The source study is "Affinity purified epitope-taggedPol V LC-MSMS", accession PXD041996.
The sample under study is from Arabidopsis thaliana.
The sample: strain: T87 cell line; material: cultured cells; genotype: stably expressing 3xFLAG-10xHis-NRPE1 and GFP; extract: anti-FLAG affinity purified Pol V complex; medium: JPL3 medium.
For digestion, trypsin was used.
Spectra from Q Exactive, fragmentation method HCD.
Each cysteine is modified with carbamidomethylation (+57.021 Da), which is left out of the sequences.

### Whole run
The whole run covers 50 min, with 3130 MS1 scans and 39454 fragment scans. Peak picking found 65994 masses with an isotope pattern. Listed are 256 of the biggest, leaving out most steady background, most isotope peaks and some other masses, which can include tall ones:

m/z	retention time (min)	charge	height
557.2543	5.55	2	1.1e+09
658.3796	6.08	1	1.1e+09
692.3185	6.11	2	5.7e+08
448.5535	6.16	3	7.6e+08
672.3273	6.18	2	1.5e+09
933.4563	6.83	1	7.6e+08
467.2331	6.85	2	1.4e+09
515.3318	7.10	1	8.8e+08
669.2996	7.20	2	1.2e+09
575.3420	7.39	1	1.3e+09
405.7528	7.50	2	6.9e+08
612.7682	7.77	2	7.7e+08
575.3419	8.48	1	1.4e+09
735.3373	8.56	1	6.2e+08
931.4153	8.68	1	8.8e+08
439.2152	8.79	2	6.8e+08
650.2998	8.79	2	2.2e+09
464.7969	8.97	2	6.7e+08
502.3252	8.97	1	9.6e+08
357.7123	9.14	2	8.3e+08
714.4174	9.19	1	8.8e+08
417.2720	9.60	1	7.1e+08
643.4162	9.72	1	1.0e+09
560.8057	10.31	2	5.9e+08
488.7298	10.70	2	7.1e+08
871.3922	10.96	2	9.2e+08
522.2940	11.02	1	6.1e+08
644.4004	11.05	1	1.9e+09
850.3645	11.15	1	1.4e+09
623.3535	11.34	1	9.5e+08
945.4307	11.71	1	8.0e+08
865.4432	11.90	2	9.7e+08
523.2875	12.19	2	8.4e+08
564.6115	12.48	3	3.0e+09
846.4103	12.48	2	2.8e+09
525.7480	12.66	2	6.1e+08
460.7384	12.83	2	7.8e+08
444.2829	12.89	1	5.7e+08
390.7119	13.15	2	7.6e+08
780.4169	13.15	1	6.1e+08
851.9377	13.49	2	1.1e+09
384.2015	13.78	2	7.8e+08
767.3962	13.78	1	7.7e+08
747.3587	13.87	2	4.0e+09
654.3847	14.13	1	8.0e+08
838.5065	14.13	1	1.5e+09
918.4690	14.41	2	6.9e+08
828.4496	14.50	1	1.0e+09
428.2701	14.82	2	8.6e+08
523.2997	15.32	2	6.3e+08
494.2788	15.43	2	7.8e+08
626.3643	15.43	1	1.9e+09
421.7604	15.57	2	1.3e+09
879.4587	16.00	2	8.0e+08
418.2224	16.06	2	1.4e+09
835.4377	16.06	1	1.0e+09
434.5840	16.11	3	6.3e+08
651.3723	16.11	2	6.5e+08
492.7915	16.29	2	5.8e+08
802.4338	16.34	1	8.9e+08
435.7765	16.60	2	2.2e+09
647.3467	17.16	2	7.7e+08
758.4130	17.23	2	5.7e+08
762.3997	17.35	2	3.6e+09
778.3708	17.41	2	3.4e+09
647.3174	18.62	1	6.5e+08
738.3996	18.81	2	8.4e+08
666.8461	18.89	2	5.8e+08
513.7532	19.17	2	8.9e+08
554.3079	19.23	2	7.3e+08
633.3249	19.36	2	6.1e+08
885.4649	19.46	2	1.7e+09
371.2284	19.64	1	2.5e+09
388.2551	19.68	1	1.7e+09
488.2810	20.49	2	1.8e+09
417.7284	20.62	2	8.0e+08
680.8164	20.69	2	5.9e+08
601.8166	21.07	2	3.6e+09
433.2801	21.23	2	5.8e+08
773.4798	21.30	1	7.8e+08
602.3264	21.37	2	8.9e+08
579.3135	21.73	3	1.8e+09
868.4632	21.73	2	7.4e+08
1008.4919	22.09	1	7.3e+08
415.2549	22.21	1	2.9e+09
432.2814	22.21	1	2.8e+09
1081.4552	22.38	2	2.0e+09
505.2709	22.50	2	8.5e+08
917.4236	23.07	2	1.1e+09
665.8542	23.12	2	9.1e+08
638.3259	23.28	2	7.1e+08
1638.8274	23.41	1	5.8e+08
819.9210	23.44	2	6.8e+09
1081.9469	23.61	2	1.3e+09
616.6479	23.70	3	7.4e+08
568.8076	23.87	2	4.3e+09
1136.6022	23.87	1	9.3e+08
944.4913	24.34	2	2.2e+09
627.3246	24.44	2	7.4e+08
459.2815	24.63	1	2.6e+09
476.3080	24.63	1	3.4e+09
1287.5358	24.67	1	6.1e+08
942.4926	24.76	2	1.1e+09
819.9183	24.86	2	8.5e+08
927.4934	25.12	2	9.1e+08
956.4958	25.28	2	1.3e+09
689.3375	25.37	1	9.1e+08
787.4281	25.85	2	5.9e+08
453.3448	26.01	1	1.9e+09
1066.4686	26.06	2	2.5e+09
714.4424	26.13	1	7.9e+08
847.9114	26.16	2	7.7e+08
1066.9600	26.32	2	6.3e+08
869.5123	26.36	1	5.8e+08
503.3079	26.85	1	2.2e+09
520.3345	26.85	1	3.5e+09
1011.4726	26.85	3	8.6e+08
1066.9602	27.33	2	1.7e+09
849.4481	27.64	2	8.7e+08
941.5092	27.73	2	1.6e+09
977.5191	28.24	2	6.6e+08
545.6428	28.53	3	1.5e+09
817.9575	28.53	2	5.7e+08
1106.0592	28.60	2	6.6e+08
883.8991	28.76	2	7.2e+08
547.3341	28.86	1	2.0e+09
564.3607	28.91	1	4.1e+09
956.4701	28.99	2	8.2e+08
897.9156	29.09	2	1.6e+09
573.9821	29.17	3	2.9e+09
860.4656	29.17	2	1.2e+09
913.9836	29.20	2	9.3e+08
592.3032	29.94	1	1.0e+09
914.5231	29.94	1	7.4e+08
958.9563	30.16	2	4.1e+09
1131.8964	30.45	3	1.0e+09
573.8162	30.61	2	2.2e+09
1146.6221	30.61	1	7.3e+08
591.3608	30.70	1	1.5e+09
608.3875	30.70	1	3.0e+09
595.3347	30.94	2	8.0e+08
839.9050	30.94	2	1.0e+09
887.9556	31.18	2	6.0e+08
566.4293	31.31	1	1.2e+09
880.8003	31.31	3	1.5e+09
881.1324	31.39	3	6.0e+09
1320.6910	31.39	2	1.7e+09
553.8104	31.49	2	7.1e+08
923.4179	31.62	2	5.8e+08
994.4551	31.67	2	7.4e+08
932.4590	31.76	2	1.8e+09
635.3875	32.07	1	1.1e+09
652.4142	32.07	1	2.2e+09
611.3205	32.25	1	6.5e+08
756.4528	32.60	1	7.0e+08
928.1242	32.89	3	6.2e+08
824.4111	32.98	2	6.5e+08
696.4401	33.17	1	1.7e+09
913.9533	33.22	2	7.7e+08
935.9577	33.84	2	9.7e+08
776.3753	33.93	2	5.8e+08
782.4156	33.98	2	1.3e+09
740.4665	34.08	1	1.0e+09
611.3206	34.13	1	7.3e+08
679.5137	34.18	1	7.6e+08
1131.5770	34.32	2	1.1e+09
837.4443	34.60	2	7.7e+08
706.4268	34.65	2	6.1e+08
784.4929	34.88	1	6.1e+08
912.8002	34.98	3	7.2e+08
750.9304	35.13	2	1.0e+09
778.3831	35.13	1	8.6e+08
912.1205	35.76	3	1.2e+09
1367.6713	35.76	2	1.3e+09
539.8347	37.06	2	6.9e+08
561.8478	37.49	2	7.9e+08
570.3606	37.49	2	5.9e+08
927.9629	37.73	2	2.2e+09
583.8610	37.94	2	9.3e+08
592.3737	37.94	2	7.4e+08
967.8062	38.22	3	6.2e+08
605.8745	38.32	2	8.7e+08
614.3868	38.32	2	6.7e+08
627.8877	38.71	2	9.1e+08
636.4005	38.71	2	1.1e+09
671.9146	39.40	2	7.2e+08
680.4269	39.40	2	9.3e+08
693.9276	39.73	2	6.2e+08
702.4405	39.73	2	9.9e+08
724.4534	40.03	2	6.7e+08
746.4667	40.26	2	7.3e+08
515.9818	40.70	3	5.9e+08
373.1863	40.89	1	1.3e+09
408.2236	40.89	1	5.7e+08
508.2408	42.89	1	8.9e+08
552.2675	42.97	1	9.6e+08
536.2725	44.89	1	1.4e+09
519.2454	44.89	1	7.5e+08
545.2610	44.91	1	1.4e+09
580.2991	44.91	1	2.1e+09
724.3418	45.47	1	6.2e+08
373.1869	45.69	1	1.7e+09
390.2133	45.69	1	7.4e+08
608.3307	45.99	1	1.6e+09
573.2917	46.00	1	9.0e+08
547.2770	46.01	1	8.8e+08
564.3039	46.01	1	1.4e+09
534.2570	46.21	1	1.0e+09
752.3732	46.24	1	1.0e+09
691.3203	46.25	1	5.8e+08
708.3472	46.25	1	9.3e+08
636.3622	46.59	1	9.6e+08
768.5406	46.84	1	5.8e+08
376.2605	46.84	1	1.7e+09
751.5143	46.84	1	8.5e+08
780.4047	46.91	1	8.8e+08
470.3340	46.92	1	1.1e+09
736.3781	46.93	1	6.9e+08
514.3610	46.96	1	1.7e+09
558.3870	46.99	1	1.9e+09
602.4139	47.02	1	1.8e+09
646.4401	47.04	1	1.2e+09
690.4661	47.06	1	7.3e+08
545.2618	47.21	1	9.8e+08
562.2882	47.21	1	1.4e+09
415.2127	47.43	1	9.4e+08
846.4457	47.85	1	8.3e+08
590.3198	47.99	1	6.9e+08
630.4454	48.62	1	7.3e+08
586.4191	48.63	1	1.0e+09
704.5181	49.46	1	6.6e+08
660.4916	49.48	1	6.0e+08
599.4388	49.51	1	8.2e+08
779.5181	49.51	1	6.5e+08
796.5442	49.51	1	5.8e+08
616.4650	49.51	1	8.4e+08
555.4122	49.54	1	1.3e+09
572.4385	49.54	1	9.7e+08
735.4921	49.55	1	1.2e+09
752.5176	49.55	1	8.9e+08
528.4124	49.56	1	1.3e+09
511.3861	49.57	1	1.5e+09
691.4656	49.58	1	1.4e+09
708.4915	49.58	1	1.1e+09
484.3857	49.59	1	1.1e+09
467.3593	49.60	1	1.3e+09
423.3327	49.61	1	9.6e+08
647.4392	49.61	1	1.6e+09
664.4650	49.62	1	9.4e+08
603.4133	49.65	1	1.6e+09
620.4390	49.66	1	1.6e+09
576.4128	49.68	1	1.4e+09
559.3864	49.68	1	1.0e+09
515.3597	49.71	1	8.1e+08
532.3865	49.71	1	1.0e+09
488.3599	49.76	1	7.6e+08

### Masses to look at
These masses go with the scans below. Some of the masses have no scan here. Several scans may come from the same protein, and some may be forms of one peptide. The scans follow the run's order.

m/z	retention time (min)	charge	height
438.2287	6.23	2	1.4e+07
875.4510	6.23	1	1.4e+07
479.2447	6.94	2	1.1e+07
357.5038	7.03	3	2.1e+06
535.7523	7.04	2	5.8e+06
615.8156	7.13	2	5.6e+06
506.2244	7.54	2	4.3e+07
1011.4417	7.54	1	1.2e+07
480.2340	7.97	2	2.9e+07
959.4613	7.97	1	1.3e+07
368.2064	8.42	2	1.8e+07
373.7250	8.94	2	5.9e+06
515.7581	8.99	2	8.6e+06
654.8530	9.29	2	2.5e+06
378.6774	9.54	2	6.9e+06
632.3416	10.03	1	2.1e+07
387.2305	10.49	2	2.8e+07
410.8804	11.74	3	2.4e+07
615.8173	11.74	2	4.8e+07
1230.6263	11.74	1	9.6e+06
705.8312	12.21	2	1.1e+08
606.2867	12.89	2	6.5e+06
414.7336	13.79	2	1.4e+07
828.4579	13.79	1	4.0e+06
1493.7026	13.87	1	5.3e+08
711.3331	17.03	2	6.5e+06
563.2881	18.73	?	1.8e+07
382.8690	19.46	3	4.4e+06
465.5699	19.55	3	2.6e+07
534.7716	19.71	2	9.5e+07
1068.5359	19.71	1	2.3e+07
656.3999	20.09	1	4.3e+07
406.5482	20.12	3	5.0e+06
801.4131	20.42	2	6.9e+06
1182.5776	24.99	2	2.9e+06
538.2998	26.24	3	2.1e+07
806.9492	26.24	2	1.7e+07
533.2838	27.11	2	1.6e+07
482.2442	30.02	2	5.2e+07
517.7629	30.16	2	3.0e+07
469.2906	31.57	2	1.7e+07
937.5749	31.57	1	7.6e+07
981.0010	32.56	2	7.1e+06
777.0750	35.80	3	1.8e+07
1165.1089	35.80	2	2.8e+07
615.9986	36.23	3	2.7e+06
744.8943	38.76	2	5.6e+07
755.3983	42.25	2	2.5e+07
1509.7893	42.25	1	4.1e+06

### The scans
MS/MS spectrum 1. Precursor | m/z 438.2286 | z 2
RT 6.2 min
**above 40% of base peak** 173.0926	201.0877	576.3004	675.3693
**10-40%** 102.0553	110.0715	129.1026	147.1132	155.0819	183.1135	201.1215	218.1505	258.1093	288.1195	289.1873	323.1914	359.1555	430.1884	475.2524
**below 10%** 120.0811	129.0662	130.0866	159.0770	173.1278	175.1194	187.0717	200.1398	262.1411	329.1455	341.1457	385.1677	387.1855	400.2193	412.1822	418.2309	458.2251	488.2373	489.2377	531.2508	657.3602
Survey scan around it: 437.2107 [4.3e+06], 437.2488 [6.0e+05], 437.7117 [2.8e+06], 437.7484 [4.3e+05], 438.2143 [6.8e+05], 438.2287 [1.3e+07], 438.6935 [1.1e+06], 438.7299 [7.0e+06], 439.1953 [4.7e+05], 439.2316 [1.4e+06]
Best match: AEVTGEAAK, secure, 99%
From: Cysteine proteinase inhibitor 6 (CYS6, Q8H0X6)
Fragment assignments:
- imm(E), 102.0553
- y1-H2O, 129.1026
- y1-NH3, 130.0866
- y1, 147.1132
- int(TG), 159.0770
- a2, 173.0926
- int(GE), 187.0717
- y2-H2O, 200.1398
- b2, 201.0877
- y2-NH3, 201.1215
- y2, 218.1505
- int(GEA), 258.1093
- int(TGE), 288.1195
- y3, 289.1873
- int(GEAA), 329.1455
- int(TGEA), 359.1555
- int(EVTG), 387.1855
- y4-H2O, 400.2193
- y4, 418.2309
- b5, 458.2251
- y5, 475.2524
- y6, 576.3004
- y7-H2O, 657.3602
- y7, 675.3693

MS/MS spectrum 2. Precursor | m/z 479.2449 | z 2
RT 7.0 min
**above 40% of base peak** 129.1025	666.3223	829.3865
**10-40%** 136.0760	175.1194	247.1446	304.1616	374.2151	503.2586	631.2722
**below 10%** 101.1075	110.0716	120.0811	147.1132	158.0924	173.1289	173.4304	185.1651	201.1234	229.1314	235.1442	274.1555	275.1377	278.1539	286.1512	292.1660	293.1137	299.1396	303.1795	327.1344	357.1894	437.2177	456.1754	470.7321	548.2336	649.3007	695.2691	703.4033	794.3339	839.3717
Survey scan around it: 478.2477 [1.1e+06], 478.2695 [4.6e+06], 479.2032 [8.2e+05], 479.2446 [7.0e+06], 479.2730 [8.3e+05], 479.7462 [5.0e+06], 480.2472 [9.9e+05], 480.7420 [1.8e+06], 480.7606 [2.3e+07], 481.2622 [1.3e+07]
Best match: KYYEAGAR, secure, 99%
From: Fructose-bisphosphate aldolase 8, cytosolic (FBA8, Q9LF98) (or a close relative)
Fragment assignments:
- a1, 101.1075
- imm(Y), 136.0760
- y1-NH3, 158.0924
- y1, 175.1194
- y2-NH3, 229.1314
- b2-H2O, 274.1555
- b2-NH3, 275.1377
- y3-NH3, 286.1512
- b2, 292.1660
- int(YE), 293.1137
- int(YY-CO), 299.1396
- y3, 303.1795
- int(YY), 327.1344
- y4-NH3, 357.1894
- y4, 374.2151
- b3-H2O, 437.2177
- int(YYE), 456.1754
- precursor-NH3++, 470.7321
- y5, 503.2586
- y6-NH3, 649.3007
- y6, 666.3223
- y7, 829.3865

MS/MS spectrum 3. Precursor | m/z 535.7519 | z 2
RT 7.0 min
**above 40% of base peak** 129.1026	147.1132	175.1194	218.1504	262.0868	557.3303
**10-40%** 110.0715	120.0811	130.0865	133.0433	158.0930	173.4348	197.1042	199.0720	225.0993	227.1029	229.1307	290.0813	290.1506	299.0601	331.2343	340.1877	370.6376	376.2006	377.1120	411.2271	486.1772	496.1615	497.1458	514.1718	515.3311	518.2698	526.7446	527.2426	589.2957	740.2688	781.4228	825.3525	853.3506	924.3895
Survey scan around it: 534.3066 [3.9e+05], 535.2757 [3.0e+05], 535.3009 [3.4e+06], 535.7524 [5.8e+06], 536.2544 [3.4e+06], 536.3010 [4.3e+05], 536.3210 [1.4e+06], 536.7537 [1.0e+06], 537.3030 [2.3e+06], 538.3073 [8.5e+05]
Best match: CESHPEIAK, secure, 99%
From: Adenylosuccinate lyase (AN1_LOCUS3591, A0A654EFP2)
Fragment assignments:
- imm(H), 110.0715
- y1-H2O, 129.1026
- y1-NH3, 130.0865
- a1, 133.0433
- y1, 147.1132
- int(SH-CO), 197.1042
- y2, 218.1504
- int(SH), 225.0993
- int(PE), 227.1029
- a2, 262.0868
- b2, 290.0813
- y3, 331.2343
- int(PEI), 340.1877
- b6++, 370.6376
- b3, 377.1120
- int(PEIA), 411.2271
- a4, 486.1772
- b4-H2O, 496.1615
- b4, 514.1718
- precursor-H2O++, 526.7446
- precursor-NH3++, 527.2426
- y5, 557.3303
- b6, 740.2688
- y7, 781.4228
- a7, 825.3525
- b7, 853.3506
- b8, 924.3895

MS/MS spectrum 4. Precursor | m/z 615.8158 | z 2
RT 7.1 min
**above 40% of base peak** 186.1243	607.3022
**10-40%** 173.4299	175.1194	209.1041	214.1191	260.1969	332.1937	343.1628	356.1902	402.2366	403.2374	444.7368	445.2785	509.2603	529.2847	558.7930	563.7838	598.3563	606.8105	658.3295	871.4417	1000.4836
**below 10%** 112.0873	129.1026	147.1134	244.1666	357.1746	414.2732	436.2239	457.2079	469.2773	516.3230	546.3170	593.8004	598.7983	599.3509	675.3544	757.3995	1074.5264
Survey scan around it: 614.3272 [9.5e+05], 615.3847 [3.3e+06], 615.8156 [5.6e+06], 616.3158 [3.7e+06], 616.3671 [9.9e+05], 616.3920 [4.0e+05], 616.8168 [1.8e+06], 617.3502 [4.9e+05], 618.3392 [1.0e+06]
Best match: NVENVETNRR, secure, 99%
From: Fructose-bisphosphate aldolase 8, cytosolic (FBA8, Q9LF98)
Fragment assignments:
- imm(R-NH3), 112.0873
- y1, 175.1194
- a2, 186.1243
- b2, 214.1191
- b3, 343.1628
- y7-NH3++, 436.2239
- y7++, 444.7368
- b4, 457.2079
- y8++, 509.2603
- y4-NH3, 529.2847
- y4, 546.3170
- y9++, 558.7930
- precursor-H2O++, 606.8105
- precursor-NH3++, 607.3022
- y5-NH3, 658.3295
- y5, 675.3544
- y6-NH3, 757.3995
- y7-NH3, 871.4417
- y8-NH3, 1000.4836

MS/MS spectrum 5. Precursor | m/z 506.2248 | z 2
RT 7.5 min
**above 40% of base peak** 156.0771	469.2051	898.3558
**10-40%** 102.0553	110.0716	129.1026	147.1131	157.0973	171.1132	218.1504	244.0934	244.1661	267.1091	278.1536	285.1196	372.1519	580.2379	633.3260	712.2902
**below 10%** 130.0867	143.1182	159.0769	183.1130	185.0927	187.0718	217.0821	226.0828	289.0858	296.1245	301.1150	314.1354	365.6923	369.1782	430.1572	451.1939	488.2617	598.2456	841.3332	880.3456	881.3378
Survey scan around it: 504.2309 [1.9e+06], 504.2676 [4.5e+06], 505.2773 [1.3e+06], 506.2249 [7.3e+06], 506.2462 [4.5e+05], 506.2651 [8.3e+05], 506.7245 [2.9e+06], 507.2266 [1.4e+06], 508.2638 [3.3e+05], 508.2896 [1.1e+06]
Best match: IGENEPSEH, secure, 99%
From: Fructose-bisphosphate aldolase 8, cytosolic (FBA8, Q9LF98)
Fragment assignments:
- imm(E), 102.0553
- imm(H), 110.0716
- a2, 143.1182
- y1, 156.0771
- int(PS-CO), 157.0973
- int(GE-CO), 159.0769
- b2, 171.1132
- int(PS), 185.0927
- int(GE), 187.0718
- int(SE), 217.0821
- int(EN-H2O), 226.0828
- int(EN), 244.0934
- y2-H2O, 267.1091
- y2, 285.1196
- int(EPS-H2O), 296.1245
- int(GEN), 301.1150
- int(EPS), 314.1354
- y3, 372.1519
- int(GENE), 430.1572
- y4-H2O, 451.1939
- y4, 469.2051
- y5-H2O, 580.2379
- y5, 598.2456
- y6, 712.2902
- y7, 841.3332
- y8-H2O, 880.3456
- y8, 898.3558

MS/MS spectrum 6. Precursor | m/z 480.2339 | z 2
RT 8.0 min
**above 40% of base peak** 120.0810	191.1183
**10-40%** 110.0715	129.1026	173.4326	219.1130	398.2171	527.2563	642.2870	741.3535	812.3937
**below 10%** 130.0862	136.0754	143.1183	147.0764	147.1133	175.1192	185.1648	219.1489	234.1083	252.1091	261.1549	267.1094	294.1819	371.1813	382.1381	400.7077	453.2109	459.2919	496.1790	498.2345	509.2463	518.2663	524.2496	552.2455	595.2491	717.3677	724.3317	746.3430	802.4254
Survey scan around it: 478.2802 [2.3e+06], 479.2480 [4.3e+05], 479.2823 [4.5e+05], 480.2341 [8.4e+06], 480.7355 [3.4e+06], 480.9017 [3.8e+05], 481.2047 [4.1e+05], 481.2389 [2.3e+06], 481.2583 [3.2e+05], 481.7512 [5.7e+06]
Best match: FAVDEHNK, secure, 99%
From: Cysteine proteinase inhibitor 6 (CYS6, Q8H0X6) (or a close relative)
Fragment assignments:
- imm(H), 110.0715
- imm(F), 120.0810
- y1-H2O, 129.1026
- y1-NH3, 130.0862
- y1, 147.1133
- a2, 191.1183
- b2, 219.1130
- int(HN), 252.1091
- y2, 261.1549
- int(EH), 267.1094
- y6++, 371.1813
- int(DEH), 382.1381
- y3, 398.2171
- int(DEHN), 496.1790
- y4-H2O, 509.2463
- y4, 527.2563
- y5, 642.2870
- y6-NH3, 724.3317
- y6, 741.3535
- y7, 812.3937

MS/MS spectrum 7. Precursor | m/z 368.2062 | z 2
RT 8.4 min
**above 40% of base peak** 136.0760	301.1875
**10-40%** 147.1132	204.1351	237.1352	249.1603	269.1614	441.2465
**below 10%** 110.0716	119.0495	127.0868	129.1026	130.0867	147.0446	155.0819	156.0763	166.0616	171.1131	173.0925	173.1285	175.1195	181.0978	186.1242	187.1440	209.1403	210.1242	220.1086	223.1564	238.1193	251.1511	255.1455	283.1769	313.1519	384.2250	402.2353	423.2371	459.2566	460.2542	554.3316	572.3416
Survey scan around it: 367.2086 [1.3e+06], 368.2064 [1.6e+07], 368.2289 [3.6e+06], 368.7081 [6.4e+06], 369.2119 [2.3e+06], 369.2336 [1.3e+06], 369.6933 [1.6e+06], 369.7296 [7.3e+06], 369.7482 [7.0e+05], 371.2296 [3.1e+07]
Best match: YIGTPGK, secure, 99%
From: Fructose-bisphosphate aldolase 8, cytosolic (FBA8, Q9LF98) (or a close relative)
Fragment assignments:
- int(PG-CO), 127.0868
- y1-H2O, 129.1026
- y1-NH3, 130.0867
- imm(Y), 136.0760
- y1, 147.1132
- int(PG), 155.0819
- int(IG), 171.1131
- y2-H2O, 186.1242
- y2, 204.1351
- a2, 249.1603
- y3-H2O, 283.1769
- y3, 301.1875
- int(GTPG), 313.1519
- y4-H2O, 384.2250
- y4, 402.2353
- y5-H2O, 441.2465
- y5, 459.2566
- y6-H2O, 554.3316
- y6, 572.3416

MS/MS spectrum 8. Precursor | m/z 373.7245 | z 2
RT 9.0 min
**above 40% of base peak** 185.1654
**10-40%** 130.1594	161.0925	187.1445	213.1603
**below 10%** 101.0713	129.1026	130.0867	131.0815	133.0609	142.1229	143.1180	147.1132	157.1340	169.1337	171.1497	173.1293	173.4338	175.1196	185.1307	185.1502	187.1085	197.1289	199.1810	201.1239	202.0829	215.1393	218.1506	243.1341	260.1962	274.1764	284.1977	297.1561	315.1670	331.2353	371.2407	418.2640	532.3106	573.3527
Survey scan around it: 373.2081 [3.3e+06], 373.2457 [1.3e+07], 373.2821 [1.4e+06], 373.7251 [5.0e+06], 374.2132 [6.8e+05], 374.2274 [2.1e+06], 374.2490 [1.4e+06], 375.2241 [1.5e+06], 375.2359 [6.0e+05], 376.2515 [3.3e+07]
Best match: TINSLAK, uncertain, 50%; alternatively TLNSLAK, uncertain, 50%
From: Dihydrolipoyllysine-residue succinyltransferase component of 2-oxoglutarate dehydrogenase complex 2, mitochondrial (At4g26910, Q8H107) (or a close relative)
Fragment assignments (top candidate):
- y1-H2O, 129.1026
- y1-NH3, 130.0867
- y1, 147.1132
- a2, 187.1445
- b2-H2O, 197.1289
- y2-NH3, 201.1239
- b2, 215.1393
- y2, 218.1506
- y3, 331.2353
- y4, 418.2640
- y5, 532.3106

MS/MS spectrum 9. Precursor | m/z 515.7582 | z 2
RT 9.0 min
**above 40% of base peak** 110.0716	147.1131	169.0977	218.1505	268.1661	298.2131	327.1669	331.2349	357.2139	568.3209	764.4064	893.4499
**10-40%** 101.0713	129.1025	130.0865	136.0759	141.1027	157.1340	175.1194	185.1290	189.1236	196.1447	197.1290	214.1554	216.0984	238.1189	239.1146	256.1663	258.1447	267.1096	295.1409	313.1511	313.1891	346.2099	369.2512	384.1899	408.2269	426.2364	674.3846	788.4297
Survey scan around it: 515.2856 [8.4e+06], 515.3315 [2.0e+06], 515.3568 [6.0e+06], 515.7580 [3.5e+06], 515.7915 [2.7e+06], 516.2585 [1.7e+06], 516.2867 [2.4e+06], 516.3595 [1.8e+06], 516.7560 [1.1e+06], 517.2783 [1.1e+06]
Best match: HENAYGLAR, uncertain, 60%; alternatively anything else, uncertain, 40%
From: Fructose-bisphosphate aldolase 8, cytosolic (FBA8, Q9LF98) (or a close relative), if the peptide is right
Fragment assignments:
- imm(H), 110.0716
- imm(Y), 136.0759
- y1, 175.1194
- a2, 239.1146
- b2, 267.1096
- y7, 764.4064
- y8, 893.4499

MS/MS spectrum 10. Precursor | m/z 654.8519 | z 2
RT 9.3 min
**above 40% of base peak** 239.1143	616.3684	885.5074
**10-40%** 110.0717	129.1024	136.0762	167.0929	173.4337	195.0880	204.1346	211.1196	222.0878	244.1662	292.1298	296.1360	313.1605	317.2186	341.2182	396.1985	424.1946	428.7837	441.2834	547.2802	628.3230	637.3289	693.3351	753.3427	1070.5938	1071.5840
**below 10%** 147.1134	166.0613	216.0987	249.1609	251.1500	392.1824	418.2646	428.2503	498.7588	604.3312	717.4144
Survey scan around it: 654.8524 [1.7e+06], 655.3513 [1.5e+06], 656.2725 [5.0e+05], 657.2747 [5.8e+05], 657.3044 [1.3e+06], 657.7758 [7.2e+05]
Best match: THGQPATPTTLGK, secure, 99%
From: a variant or close relative of Adenylosuccinate lyase (AN1_LOCUS3591, A0A654EFP2)
Fragment assignments:
- imm(H), 110.0717
- y1-H2O, 129.1024
- y1, 147.1134
- int(HG-CO), 167.0929
- int(HG), 195.0880
- y2, 204.1346
- a2, 211.1196
- b2, 239.1143
- b3, 296.1360
- y3, 317.2186
- a4, 396.1985
- y4, 418.2646
- b4, 424.1946
- y12++, 604.3312
- y6, 616.3684
- b7, 693.3351
- y7, 717.4144
- y9, 885.5074
- y11, 1070.5938

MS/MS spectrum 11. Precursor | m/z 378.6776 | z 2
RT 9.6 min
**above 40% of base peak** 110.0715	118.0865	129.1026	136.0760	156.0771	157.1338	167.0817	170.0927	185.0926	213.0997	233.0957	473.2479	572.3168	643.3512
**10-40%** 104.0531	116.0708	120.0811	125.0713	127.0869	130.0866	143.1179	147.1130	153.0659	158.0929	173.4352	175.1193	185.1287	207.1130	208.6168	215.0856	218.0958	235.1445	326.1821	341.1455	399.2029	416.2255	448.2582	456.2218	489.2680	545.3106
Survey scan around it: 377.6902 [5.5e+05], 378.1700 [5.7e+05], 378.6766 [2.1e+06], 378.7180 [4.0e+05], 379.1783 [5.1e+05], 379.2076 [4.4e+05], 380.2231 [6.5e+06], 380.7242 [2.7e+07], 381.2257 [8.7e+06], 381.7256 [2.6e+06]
Best match: NMGGALGH, outside chance, 35%; alternatively anything else, favoured, 65%
From: Adenylosuccinate lyase (AN1_LOCUS3591, A0A654EFP2), if the peptide is right
Fragment assignments:
- imm(M), 104.0531
- imm(H), 110.0715
- y1, 156.0771
- y2, 213.0997
- a2, 218.0958
- y3, 326.1821

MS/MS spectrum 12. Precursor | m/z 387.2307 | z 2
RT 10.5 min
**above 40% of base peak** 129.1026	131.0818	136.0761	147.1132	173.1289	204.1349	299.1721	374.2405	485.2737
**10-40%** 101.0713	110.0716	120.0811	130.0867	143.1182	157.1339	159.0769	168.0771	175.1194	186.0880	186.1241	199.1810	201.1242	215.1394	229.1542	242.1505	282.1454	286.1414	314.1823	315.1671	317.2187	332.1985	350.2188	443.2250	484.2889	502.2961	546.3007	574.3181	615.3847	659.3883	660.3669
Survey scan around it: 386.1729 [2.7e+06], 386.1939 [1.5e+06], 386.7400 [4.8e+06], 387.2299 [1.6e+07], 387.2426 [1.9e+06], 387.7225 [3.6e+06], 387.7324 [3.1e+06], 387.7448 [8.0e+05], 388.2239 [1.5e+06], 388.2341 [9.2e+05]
Best match: SAIQGIGK, secure, 99%
From: Adenylosuccinate lyase (AN1_LOCUS3591, A0A654EFP2)
Fragment assignments:
- imm(Q), 101.0713
- y1-H2O, 129.1026
- y1-NH3, 130.0867
- a2, 131.0818
- y1, 147.1132
- b2, 159.0769
- y2-H2O, 186.1241
- y2, 204.1349
- int(IQG), 299.1721
- y3, 317.2187
- y4, 374.2405
- y5-NH3, 485.2737
- y5, 502.2961
- y6, 615.3847

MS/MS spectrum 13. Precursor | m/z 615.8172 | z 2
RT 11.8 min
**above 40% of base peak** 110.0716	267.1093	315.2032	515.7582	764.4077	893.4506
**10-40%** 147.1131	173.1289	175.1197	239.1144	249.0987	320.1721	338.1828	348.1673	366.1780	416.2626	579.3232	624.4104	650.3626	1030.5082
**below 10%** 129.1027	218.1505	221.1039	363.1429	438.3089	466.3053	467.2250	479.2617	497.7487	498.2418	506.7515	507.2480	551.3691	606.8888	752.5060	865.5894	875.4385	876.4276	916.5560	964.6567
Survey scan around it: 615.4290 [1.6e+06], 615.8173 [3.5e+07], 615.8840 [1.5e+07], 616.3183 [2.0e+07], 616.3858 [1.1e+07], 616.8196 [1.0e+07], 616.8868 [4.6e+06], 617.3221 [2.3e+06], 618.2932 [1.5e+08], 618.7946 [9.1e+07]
Best match: SIHENAYGLAR, secure, 99%
From: Fructose-bisphosphate aldolase 8, cytosolic (FBA8, Q9LF98)
Fragment assignments:
- imm(H), 110.0716
- a2, 173.1289
- y1, 175.1197
- int(HE-CO), 239.1144
- int(HE-H2O), 249.0987
- int(HE), 267.1093
- b3-H2O, 320.1721
- b3, 338.1828
- y4, 416.2626
- b4, 467.2250
- y9-H2O++, 506.7515
- y9-NH3++, 507.2480
- y9++, 515.7582
- y5, 579.3232
- y6, 650.3626
- y7, 764.4077
- y8-H2O, 875.4385
- y8-NH3, 876.4276
- y8, 893.4506
- y9, 1030.5082

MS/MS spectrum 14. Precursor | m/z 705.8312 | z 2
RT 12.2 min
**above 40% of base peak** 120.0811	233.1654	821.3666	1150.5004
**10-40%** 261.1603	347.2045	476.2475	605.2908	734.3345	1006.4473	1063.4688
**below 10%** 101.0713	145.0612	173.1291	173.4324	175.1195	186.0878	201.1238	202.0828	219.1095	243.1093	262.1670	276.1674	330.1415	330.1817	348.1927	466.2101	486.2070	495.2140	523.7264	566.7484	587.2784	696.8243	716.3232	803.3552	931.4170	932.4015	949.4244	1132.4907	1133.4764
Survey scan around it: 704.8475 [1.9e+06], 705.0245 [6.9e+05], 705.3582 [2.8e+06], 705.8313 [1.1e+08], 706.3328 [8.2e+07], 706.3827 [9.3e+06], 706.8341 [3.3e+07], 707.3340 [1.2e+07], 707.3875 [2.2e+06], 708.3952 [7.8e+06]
Best match: FLSGGQSEEEATR, secure, 99%
From: Fructose-bisphosphate aldolase 8, cytosolic (FBA8, Q9LF98) (or a close relative)
Fragment assignments:
- imm(Q), 101.0713
- imm(F), 120.0811
- int(SG), 145.0612
- int(LS-CO), 173.1291
- y1, 175.1195
- int(GQ), 186.0878
- int(LS), 201.1238
- int(SGG), 202.0828
- a2, 233.1654
- int(GGQ), 243.1093
- b2, 261.1603
- y2, 276.1674
- int(SGGQ), 330.1415
- b3-H2O, 330.1817
- y3, 347.2045
- b3, 348.1927
- y8-H2O++, 466.2101
- y4, 476.2475
- y9-NH3++, 495.2140
- y10-NH3++, 523.7264
- y11-H2O++, 566.7484
- y5-H2O, 587.2784
- y5, 605.2908
- precursor-H2O++, 696.8243
- y6-H2O, 716.3232
- y6, 734.3345
- y7-H2O, 803.3552
- y7, 821.3666
- y8-H2O, 931.4170
- y8-NH3, 932.4015
- y8, 949.4244
- y9, 1006.4473
- y10, 1063.4688
- y11-H2O, 1132.4907
- y11-NH3, 1133.4764
- y11, 1150.5004

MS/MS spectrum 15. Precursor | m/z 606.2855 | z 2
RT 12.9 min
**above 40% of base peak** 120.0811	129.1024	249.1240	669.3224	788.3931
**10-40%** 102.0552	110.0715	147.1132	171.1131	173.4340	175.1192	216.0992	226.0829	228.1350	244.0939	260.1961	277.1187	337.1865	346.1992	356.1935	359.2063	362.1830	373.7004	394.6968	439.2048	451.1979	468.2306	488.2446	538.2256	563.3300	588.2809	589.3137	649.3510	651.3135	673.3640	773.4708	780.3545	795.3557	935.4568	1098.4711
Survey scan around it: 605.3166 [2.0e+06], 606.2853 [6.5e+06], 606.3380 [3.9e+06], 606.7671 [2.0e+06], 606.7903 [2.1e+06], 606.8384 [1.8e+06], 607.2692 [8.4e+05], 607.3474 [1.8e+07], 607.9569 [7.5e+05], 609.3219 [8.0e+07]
Relative to scan 5, the neutral mass is about 200.12 Da heavier. Shared peaks include that scan's b2. Moved by the same mass: that scan's y1 to 356.1935 (y3 here), y4 to 669.3224 (y6 here), y8 to 1098.4711 (y10 here).
Best match: IGENEPSEHSI, favoured, 65%; alternatively anything else, outside chance, 35%
From: Fructose-bisphosphate aldolase 8, cytosolic (FBA8, Q9LF98), if the peptide is right
Fragment assignments:
- imm(E), 102.0552
- imm(H), 110.0715
- b2, 171.1131
- y3, 356.1935
- int(PSEHS), 538.2256
- y6-H2O, 651.3135
- y6, 669.3224
- y7-H2O, 780.3545
- y10, 1098.4711

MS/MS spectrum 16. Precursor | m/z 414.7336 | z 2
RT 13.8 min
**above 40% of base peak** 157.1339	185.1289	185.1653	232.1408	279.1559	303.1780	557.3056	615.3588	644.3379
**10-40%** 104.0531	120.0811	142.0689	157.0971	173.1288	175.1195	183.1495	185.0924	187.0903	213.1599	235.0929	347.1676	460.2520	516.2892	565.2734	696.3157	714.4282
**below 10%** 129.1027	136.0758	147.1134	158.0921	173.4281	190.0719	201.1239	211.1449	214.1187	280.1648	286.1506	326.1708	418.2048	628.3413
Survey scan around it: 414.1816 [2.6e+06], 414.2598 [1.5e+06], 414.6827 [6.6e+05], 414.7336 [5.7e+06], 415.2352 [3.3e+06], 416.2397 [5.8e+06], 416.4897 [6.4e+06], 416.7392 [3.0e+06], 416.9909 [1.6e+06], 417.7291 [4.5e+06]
Best match: ALSPLDGR, secure, 99%
From: Adenylosuccinate lyase (AN1_LOCUS3591, A0A654EFP2)
Fragment assignments:
- int(SP-CO), 157.0971
- a2, 157.1339
- y1-NH3, 158.0921
- int(LS-CO), 173.1288
- y1, 175.1195
- int(PL-CO), 183.1495
- int(SP), 185.0924
- b2, 185.1289
- int(LS), 201.1239
- int(PL), 211.1449
- y2, 232.1408
- y5++, 279.1559
- int(PLD), 326.1708
- y3, 347.1676
- y4, 460.2520
- y5, 557.3056
- y6, 644.3379

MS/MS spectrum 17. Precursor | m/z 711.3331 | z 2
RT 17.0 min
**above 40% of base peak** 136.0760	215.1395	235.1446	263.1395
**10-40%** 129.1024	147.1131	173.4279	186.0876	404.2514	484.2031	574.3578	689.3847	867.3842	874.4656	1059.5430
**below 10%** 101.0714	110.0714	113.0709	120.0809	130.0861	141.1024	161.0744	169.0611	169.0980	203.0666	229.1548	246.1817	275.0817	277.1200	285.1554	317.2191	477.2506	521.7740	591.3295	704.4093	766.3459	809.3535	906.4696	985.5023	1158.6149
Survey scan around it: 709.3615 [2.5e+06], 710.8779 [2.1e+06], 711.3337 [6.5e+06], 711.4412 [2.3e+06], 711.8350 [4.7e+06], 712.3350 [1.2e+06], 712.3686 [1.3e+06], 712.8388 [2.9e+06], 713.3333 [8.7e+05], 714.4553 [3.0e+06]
Best match: SDAPAITSSDLGCK, probable, 85%; alternatively anything else, outside chance, 15%
From: Cysteine proteinase inhibitor 6 (CYS6, Q8H0X6)
Fragment assignments:
- y1-H2O, 129.1024
- y1-NH3, 130.0861
- y1, 147.1131
- b2, 203.0666
- y4, 477.2506
- y7, 766.3459
- y8, 867.3842

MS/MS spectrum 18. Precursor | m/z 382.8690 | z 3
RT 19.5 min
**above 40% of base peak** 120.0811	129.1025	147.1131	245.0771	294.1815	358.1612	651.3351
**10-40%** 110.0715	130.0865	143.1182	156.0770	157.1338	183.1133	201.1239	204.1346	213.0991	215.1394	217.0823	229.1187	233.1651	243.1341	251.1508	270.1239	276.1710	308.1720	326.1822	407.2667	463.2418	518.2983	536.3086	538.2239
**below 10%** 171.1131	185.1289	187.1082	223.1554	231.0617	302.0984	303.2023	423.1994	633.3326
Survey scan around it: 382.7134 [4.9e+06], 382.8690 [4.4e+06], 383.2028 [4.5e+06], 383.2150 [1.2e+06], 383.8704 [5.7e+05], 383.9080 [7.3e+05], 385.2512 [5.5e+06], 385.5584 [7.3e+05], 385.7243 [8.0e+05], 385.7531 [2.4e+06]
Best match: LAVDDAVHLGH, probable, 85%; alternatively anything else, outside chance, 15%
From: Adenylosuccinate lyase (AN1_LOCUS3591, A0A654EFP2)
Fragment assignments:
- imm(H), 110.0715
- y1, 156.0770
- a2, 157.1338
- b2, 185.1289
- y2, 213.0991
- y3-H2O, 308.1720
- y3, 326.1822
- y8-H2O++, 423.1994
- y4, 463.2418

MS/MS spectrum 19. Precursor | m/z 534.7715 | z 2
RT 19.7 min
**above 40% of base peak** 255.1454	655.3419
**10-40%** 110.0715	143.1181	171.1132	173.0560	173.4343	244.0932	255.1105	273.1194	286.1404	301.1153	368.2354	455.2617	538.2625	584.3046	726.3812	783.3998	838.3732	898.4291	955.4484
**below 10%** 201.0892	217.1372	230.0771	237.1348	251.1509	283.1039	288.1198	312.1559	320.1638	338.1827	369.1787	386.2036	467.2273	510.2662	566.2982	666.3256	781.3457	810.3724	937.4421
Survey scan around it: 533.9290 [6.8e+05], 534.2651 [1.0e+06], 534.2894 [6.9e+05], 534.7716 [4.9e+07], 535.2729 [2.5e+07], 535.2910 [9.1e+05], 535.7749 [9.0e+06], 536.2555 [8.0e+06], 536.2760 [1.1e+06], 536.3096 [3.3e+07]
Best match: LGDGAAESLHV, secure, 99%
From: Fructose-bisphosphate aldolase 8, cytosolic (FBA8, Q9LF98)
Fragment assignments:
- imm(H), 110.0715
- a2, 143.1181
- b2, 171.1132
- int(GD), 173.0560
- int(AE), 201.0892
- int(GDG), 230.0771
- y2-H2O, 237.1348
- int(DGA), 244.0932
- int(LH), 251.1509
- y2, 255.1454
- b3, 286.1404
- int(AES), 288.1198
- int(GDGA), 301.1153
- int(SLH), 338.1827
- y4, 455.2617
- b6-H2O, 467.2273
- y5-H2O, 566.2982
- y5, 584.3046
- y6, 655.3419
- y7, 726.3812
- y8, 783.3998
- y9, 898.4291
- y10-H2O, 937.4421
- y10, 955.4484

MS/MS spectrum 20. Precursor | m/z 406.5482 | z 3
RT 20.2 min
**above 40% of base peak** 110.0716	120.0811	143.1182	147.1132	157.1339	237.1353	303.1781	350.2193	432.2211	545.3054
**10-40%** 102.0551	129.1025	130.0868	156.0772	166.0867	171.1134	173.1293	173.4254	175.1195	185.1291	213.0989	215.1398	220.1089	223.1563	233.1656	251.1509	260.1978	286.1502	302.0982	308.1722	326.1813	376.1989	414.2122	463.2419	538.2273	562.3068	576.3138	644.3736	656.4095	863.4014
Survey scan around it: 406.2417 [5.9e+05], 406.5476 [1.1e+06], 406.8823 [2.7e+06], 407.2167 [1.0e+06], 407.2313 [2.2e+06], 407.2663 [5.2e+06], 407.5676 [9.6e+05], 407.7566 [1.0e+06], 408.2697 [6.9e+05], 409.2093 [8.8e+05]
Against scan 18, this peptide measures about 71.04 Da heavier. Shared peaks include scan 18's y1, y2, y3 and y4.
Best match: ALAVDDAVHLGH, secure, 99%
From: Adenylosuccinate lyase (AN1_LOCUS3591, A0A654EFP2)
Fragment assignments:
- imm(H), 110.0716
- y1, 156.0772
- a2, 157.1339
- b2, 185.1291
- y2, 213.0989
- int(DDA), 302.0982
- y3-H2O, 308.1722
- y3, 326.1813
- int(VHL), 350.2193
- y4, 463.2419
- y5, 562.3068
- y8, 863.4014

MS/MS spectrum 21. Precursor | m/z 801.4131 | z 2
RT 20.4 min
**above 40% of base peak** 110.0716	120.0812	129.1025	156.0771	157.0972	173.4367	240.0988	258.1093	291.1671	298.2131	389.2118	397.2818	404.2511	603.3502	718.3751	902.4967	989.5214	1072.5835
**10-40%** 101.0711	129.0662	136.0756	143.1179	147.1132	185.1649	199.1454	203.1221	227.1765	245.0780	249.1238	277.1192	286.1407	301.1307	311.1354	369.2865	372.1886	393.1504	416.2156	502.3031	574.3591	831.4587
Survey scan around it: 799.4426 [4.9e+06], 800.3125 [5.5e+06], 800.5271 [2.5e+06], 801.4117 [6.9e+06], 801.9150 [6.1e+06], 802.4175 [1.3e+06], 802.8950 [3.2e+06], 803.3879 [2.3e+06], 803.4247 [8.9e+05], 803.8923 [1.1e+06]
Best match: GVEQAQSAIDTLNQK, secure, 99%
From: Pentatricopeptide repeat-containing protein At4g38150 (At4g38150, Q9SZL5)
Fragment assignments:
- imm(Q), 101.0711
- a2, 129.1025
- y1, 147.1132
- b2, 157.0972
- b3, 286.1407
- y3-NH3, 372.1886
- y3, 389.2118
- y4, 502.3031
- y5, 603.3502
- y6, 718.3751
- y7, 831.4587
- y8, 902.4967
- y9, 989.5214

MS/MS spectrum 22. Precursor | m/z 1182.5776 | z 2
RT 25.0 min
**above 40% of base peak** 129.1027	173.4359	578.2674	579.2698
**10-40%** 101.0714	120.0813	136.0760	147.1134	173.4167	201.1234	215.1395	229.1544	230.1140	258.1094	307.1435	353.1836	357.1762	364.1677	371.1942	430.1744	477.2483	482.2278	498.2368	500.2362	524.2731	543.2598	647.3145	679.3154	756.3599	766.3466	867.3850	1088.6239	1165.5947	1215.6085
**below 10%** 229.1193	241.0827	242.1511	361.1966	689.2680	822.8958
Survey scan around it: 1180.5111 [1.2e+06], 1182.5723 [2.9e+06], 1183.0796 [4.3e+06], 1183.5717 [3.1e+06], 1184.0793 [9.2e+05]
Relative to scan 17, this peptide measures about 942.49 Da heavier. Shared peaks include scan 17's y1, y4, y7 and y8.
Best match: ELQEFKPASDAPAITSSDLGCK, probable, 90%
From: Cysteine proteinase inhibitor 6 (CYS6, Q8H0X6)
Fragment assignments:
- imm(Q), 101.0714
- imm(F), 120.0813
- y1-H2O, 129.1027
- y1, 147.1134
- a2, 215.1395
- y2, 307.1435
- b3-H2O, 353.1836
- y3, 364.1677
- b3, 371.1942
- y4, 477.2483
- b4-H2O, 482.2278
- b4, 500.2362
- b5, 647.3145
- y6, 679.3154
- y7, 766.3466
- y8, 867.3850

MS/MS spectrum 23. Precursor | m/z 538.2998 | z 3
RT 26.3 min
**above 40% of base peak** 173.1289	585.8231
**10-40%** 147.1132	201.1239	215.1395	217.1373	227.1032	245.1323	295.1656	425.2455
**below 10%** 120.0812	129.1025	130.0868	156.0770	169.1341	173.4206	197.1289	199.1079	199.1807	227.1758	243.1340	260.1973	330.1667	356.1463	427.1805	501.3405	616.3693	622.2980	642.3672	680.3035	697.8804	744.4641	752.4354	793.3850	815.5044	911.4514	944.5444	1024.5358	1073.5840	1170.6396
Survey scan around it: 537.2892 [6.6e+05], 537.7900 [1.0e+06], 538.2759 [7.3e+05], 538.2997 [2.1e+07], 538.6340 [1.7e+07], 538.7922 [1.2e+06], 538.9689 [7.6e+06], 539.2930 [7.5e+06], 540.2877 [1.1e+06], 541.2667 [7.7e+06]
Best match: SLELPEEAKDQLLK, secure, 99%
From: Adenylosuccinate lyase (AN1_LOCUS3591, A0A654EFP2)
Fragment assignments:
- y1-H2O, 129.1025
- y1-NH3, 130.0868
- y1, 147.1132
- a2, 173.1289
- int(PE-CO), 199.1079
- int(LL-CO), 199.1807
- b2, 201.1239
- int(LE-CO), 215.1395
- int(PE), 227.1032
- int(LL), 227.1758
- int(LE), 243.1340
- y2, 260.1973
- b3, 330.1667
- int(PEE), 356.1463
- int(PEEA), 427.1805
- y4, 501.3405
- y10++, 585.8231
- y5, 616.3693
- y11++, 642.3672
- y12-H2O++, 697.8804
- y6, 744.4641
- y7, 815.5044
- y8, 944.5444
- y9, 1073.5840
- y10, 1170.6396

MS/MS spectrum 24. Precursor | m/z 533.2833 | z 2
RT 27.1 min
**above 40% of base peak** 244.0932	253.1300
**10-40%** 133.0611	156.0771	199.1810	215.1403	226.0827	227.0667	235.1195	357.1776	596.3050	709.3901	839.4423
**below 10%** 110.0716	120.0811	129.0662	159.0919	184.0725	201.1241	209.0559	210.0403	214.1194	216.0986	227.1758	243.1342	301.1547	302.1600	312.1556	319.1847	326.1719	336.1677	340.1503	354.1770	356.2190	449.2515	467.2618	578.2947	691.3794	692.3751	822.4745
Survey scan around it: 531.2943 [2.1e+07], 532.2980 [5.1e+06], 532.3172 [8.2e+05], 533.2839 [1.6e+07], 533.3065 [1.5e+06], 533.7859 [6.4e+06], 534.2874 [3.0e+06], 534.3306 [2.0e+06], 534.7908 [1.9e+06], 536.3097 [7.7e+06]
Best match: DQLLELTPH, secure, 99%
From: a variant or close relative of Adenylosuccinate lyase (AN1_LOCUS3591, A0A654EFP2)
Fragment assignments:
- imm(H), 110.0716
- y1, 156.0771
- int(LL-CO), 199.1810
- int(LT), 215.1403
- a2, 216.0986
- b2-H2O, 226.0827
- b2-NH3, 227.0667
- int(LL), 227.1758
- y2-H2O, 235.1195
- int(LE), 243.1342
- b2, 244.0932
- y2, 253.1300
- y3-H2O, 336.1677
- b3-NH3, 340.1503
- y3, 354.1770
- int(LLE), 356.2190
- b3, 357.1776
- y4-H2O, 449.2515
- y4, 467.2618
- y5-H2O, 578.2947
- y5, 596.3050
- y6-H2O, 691.3794
- y6, 709.3901
- y7, 822.4745

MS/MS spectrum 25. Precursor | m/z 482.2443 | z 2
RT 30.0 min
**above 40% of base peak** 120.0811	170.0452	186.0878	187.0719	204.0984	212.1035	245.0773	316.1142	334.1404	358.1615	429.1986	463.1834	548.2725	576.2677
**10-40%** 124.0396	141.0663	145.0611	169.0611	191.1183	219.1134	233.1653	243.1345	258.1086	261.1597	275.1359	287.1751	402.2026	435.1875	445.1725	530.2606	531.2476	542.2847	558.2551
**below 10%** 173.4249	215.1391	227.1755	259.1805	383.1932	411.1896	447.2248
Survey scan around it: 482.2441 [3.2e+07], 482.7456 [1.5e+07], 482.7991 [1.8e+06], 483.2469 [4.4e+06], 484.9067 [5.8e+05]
Best match: FADELIANA, secure, 99%
From: Fructose-bisphosphate aldolase 8, cytosolic (FBA8, Q9LF98) (or a close relative)
Fragment assignments:
- imm(F), 120.0811
- y2-H2O, 186.0878
- y2-NH3, 187.0719
- a2, 191.1183
- y2, 204.0984
- int(EL-CO), 215.1391
- b2, 219.1134
- int(LI), 227.1755
- int(EL), 243.1345
- int(DE), 245.0773
- y3-NH3, 258.1086
- y3, 275.1359
- int(ADE), 316.1142
- b3, 334.1404
- int(DEL), 358.1615
- int(ADEL), 429.1986
- a4, 435.1875
- b4-H2O, 445.1725
- b4, 463.1834
- a5, 548.2725
- b5-H2O, 558.2551
- b5, 576.2677

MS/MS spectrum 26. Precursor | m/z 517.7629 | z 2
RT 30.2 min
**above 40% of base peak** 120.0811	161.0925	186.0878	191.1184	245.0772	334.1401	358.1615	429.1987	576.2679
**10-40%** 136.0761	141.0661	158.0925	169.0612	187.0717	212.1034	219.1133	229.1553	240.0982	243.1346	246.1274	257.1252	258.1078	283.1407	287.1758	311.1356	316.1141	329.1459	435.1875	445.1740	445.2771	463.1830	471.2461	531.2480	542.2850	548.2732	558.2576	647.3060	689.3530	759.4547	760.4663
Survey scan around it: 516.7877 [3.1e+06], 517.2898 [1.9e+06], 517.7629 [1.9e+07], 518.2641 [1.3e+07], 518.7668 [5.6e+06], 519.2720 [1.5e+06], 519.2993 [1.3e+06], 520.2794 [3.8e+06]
Relative to scan 25, the neutral mass is about 71.04 Da heavier. Recurring here: scan 25's b2, b3, b4 and b5.
Best match: FADELIANAA, secure, 99%
From: Fructose-bisphosphate aldolase 8, cytosolic (FBA8, Q9LF98) (or a close relative)
Fragment assignments:
- imm(F), 120.0811
- y2, 161.0925
- a2, 191.1184
- b2, 219.1133
- y3-H2O, 257.1252
- y3-NH3, 258.1078
- int(ADE), 316.1141
- y4-NH3, 329.1459
- b3, 334.1401
- int(DEL), 358.1615
- int(ADEL), 429.1987
- a4, 435.1875
- b4-H2O, 445.1740
- b4, 463.1830
- int(DELI), 471.2461
- a5, 548.2732
- b5-H2O, 558.2576
- b5, 576.2679
- b6, 689.3530

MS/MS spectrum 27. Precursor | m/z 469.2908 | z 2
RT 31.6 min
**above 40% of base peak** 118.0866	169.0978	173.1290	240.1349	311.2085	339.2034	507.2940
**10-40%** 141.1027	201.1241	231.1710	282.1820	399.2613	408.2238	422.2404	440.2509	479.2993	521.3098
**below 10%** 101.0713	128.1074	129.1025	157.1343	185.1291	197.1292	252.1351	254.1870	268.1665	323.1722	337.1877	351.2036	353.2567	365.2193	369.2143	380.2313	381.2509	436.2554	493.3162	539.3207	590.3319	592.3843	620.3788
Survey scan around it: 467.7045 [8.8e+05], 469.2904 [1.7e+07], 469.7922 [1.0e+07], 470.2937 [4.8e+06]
Best match: TVPAAVPAIV, secure, 99%
From: Fructose-bisphosphate aldolase 8, cytosolic (FBA8, Q9LF98) (or a close relative)
Fragment assignments:
- y1, 118.0866
- a2, 173.1290
- b2, 201.1241
- y2, 231.1710
- int(PAA), 240.1349
- int(VPA), 268.1665
- int(PAI), 282.1820
- int(VPAA), 339.2034
- b4-H2O, 351.2036
- b4, 369.2143
- y4-H2O, 381.2509
- y4, 399.2613
- b5-H2O, 422.2404
- int(PAAVP), 436.2554
- b5, 440.2509
- int(PAAVPA), 507.2940
- b6-H2O, 521.3098
- b6, 539.3207

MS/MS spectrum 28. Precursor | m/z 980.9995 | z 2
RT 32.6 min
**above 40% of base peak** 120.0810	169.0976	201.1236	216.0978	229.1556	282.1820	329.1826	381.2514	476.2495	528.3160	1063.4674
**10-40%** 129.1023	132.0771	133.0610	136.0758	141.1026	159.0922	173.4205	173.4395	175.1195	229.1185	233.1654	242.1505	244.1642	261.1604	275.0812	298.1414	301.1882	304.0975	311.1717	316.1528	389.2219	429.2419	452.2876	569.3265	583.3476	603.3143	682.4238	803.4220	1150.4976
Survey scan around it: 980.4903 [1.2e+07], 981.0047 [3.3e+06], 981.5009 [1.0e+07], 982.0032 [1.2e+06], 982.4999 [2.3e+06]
Against scan 14, the neutral mass is about 550.34 Da heavier. Shared peaks include that scan's y1, y4, y10 and y11.
Best match: AVPAIVFLSGGQSEEEATR, favoured, 70%; alternatively anything else, outside chance, 30%
From: Fructose-bisphosphate aldolase 8, cytosolic (FBA8, Q9LF98) (or a close relative), if the peptide is right
Fragment assignments:
- imm(F), 120.0810
- y1, 175.1195
- b5, 452.2876
- y4, 476.2495
- y10, 1063.4674
- y11, 1150.4976

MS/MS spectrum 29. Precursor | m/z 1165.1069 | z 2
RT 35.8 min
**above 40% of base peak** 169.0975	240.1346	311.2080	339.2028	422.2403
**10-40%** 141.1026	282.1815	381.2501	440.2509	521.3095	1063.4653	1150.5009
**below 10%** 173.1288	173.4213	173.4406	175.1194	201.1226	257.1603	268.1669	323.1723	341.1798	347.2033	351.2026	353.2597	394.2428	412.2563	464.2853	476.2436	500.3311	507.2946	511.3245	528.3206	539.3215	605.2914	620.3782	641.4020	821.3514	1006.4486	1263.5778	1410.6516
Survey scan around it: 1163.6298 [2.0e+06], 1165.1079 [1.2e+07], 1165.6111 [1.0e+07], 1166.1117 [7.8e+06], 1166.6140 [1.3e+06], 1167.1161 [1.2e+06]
Relative to scan 14, this peptide measures about 918.55 Da heavier. The peaks in common include that scan's y1, y3, y4, y5, y7, y9, y10 and y11.
Best match: TVPAAVPAIVFLSGGQSEEEATR, secure, 99%
From: Fructose-bisphosphate aldolase 8, cytosolic (FBA8, Q9LF98) (or a close relative)
Fragment assignments:
- a2, 173.1288
- y1, 175.1194
- b2, 201.1226
- int(PAA), 240.1346
- int(VPA), 268.1669
- int(PAI), 282.1815
- int(VPAA), 339.2028
- y3, 347.2033
- b4-H2O, 351.2026
- int(VPAI), 381.2501
- a5, 412.2563
- b5-H2O, 422.2403
- b5, 440.2509
- y4, 476.2436
- int(PAAVPA), 507.2946
- a6, 511.3245
- b6-H2O, 521.3095
- int(PAIVF), 528.3206
- b6, 539.3215
- y5, 605.2914
- int(PAIVFL), 641.4020
- y7, 821.3514
- y9, 1006.4486
- y10, 1063.4653
- y11, 1150.5009
- y12, 1263.5778
- y13, 1410.6516

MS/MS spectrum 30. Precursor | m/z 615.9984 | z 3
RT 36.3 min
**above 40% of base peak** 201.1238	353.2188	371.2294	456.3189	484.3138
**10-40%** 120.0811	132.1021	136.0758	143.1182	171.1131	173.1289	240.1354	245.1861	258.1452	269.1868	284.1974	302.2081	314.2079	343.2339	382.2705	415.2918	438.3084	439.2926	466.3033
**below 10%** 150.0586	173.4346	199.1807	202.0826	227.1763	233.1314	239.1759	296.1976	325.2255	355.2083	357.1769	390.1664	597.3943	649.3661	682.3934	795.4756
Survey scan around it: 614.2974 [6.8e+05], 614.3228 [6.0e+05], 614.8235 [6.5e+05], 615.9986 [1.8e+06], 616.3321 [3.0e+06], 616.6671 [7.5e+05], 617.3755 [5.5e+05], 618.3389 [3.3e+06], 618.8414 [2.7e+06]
Best match: SNSLFPYELLEVVHAK, probable, 90%
From: Cysteine proteinase inhibitor 6 (CYS6, Q8H0X6)
Fragment assignments:
- imm(F), 120.0811
- imm(Y), 136.0758
- y2-NH3, 201.1238
- b2, 202.0826
- y3, 355.2083
- y11++, 649.3661
- y6, 682.3934
- y7, 795.4756

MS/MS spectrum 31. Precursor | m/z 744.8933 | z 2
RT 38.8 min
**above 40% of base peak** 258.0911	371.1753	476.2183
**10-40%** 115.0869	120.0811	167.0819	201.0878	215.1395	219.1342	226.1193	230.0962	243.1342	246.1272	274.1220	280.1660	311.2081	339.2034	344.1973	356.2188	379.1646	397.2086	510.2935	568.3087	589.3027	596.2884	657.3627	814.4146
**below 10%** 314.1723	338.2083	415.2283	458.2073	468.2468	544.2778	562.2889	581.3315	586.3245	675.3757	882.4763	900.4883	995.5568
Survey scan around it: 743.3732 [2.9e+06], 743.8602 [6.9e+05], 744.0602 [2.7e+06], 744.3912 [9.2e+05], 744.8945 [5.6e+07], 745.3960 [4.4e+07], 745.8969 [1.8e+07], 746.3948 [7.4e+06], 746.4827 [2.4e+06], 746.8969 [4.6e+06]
Best match: ELLFTAPGALPCLS, secure, 99%
From: Fructose-bisphosphate aldolase 8, cytosolic (FBA8, Q9LF98)
Fragment assignments:
- imm(F), 120.0811
- a2, 215.1395
- y2, 219.1342
- int(APG), 226.1193
- int(PC-CO), 230.0962
- b2, 243.1342
- int(CL-CO), 246.1272
- int(PC), 258.0911
- int(CL), 274.1220
- b3-H2O, 338.2083
- int(PGAL), 339.2034
- b3, 356.2188
- int(LPC), 371.1753
- y3, 379.1646
- y4-H2O, 458.2073
- y4, 476.2183
- b5-H2O, 586.3245
- y5, 589.3027
- int(PGALPC), 596.2884
- b6-H2O, 657.3627
- b6, 675.3757
- y8, 814.4146
- b9-H2O, 882.4763
- b9, 900.4883
- b10-H2O, 995.5568

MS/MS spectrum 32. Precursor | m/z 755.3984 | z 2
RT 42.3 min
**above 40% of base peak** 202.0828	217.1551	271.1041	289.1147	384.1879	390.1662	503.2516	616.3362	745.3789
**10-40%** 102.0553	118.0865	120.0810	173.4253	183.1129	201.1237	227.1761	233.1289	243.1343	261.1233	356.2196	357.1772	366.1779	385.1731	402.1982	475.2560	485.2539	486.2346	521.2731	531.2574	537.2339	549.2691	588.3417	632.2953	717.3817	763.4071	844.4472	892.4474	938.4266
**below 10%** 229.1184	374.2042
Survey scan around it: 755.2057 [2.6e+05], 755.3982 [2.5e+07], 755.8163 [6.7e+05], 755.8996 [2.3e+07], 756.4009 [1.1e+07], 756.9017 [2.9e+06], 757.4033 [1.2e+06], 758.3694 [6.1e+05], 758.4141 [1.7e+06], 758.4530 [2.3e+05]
Best match: SNSLFPYELLEVV, secure, 99%
From: Cysteine proteinase inhibitor 6 (CYS6, Q8H0X6)
Fragment assignments:
- imm(E), 102.0553
- y1, 118.0865
- imm(F), 120.0810
- b2, 202.0828
- y2, 217.1551
- a3, 261.1233
- b3-H2O, 271.1041
- b3, 289.1147
- int(ELL), 356.2196
- a4, 374.2042
- b4-H2O, 384.1879
- b4-NH3, 385.1731
- int(PYE), 390.1662
- b4, 402.1982
- int(PYEL), 503.2516
- a5, 521.2731
- b5-H2O, 531.2574
- int(FPYE), 537.2339
- b5, 549.2691
- int(PYELL), 616.3362
- int(PYELLE), 745.3789
- b8, 938.4266

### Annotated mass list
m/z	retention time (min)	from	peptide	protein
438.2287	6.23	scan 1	AEVTGEAAK	CYS6
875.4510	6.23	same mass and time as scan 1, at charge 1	AEVTGEAAK	CYS6
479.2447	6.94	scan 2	KYYEAGAR	FBA8 (or a close relative)
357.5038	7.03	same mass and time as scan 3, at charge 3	CESHPEIAK	Adenylosuccinate lyase (A0A654EFP2)
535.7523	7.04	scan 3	CESHPEIAK	Adenylosuccinate lyase (A0A654EFP2)
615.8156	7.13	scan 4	NVENVETNRR	FBA8
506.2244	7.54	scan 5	IGENEPSEH	FBA8
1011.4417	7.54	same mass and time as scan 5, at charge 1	IGENEPSEH	FBA8
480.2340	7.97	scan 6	FAVDEHNK	CYS6 (or a close relative)
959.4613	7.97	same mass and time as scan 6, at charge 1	FAVDEHNK	CYS6 (or a close relative)
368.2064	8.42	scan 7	YIGTPGK	FBA8 (or a close relative)
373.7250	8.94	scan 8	TINSLAK (I or L uncertain)	At4g26910 (or a close relative)
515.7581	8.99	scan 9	HENAYGLAR (uncertain)	FBA8 (or a close relative), if the peptide is right
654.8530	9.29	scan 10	THGQPATPTTLGK	a variant or close relative of Adenylosuccinate lyase (A0A654EFP2)
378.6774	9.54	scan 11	NMGGALGH (only a guess)	Adenylosuccinate lyase (A0A654EFP2), if the peptide is right
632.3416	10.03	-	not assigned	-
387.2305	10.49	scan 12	SAIQGIGK	Adenylosuccinate lyase (A0A654EFP2)
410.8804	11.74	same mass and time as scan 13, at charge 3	SIHENAYGLAR	FBA8
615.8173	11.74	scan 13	SIHENAYGLAR	FBA8
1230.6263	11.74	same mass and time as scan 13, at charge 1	SIHENAYGLAR	FBA8
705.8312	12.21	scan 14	FLSGGQSEEEATR	FBA8 (or a close relative)
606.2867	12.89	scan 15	IGENEPSEHSI (uncertain)	FBA8, if the peptide is right
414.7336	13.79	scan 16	ALSPLDGR	Adenylosuccinate lyase (A0A654EFP2)
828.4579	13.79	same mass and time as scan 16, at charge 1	ALSPLDGR	Adenylosuccinate lyase (A0A654EFP2)
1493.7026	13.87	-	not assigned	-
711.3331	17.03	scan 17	SDAPAITSSDLGCK	CYS6
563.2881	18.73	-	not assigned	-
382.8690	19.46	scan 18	LAVDDAVHLGH	Adenylosuccinate lyase (A0A654EFP2)
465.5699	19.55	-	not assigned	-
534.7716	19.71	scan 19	LGDGAAESLHV	FBA8
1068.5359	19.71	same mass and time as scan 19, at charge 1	LGDGAAESLHV	FBA8
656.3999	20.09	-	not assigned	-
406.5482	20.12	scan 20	ALAVDDAVHLGH	Adenylosuccinate lyase (A0A654EFP2)
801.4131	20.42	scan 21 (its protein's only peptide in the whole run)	GVEQAQSAIDTLNQK	At4g38150 (rests on one peptide)
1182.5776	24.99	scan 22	ELQEFKPASDAPAITSSDLGCK	CYS6
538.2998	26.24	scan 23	SLELPEEAKDQLLK	Adenylosuccinate lyase (A0A654EFP2)
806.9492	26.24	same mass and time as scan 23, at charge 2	SLELPEEAKDQLLK	Adenylosuccinate lyase (A0A654EFP2)
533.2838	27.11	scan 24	DQLLELTPH	a variant or close relative of Adenylosuccinate lyase (A0A654EFP2)
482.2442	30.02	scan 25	FADELIANA	FBA8 (or a close relative)
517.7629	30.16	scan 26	FADELIANAA	FBA8 (or a close relative)
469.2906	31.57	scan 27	TVPAAVPAIV	FBA8 (or a close relative)
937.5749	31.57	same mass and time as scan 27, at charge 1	TVPAAVPAIV	FBA8 (or a close relative)
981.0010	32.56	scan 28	AVPAIVFLSGGQSEEEATR (uncertain)	FBA8 (or a close relative), if the peptide is right
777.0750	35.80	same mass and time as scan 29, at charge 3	TVPAAVPAIVFLSGGQSEEEATR	FBA8 (or a close relative)
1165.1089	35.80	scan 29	TVPAAVPAIVFLSGGQSEEEATR	FBA8 (or a close relative)
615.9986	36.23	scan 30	SNSLFPYELLEVVHAK	CYS6
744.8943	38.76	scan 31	ELLFTAPGALPCLS	FBA8
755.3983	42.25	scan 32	SNSLFPYELLEVV	CYS6
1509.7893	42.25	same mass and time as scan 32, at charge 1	SNSLFPYELLEVV	CYS6

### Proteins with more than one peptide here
- Scans 1, 6, 17, 22, 30 and 32: 6 peptides of Cysteine proteinase inhibitor 6 (CYS6, Q8H0X6). These scans cover residues 58-65, 118-139 and 172-196 of its 234 residues. 1 of the peptides could also come from a close relative.
- Scans 2, 4, 5, 7, 13, 14, 19, 25, 26, 27, 29 and 31: 12 peptides of Fructose-bisphosphate aldolase 8, cytosolic (FBA8, Q9LF98). These scans cover residues 8-24, 44-53, 57-70, 132-139, 149-168, 254-276 and 343-353 of its 358 residues. 7 of the peptides could also come from a close relative. Scans 9, 15 and 28 may belong here too.
- Scans 3, 10, 12, 16, 18, 20, 23 and 24: 8 peptides of Adenylosuccinate lyase (AN1_LOCUS3591, A0A654EFP2) or of its close relatives. Scan 11 may belong here too.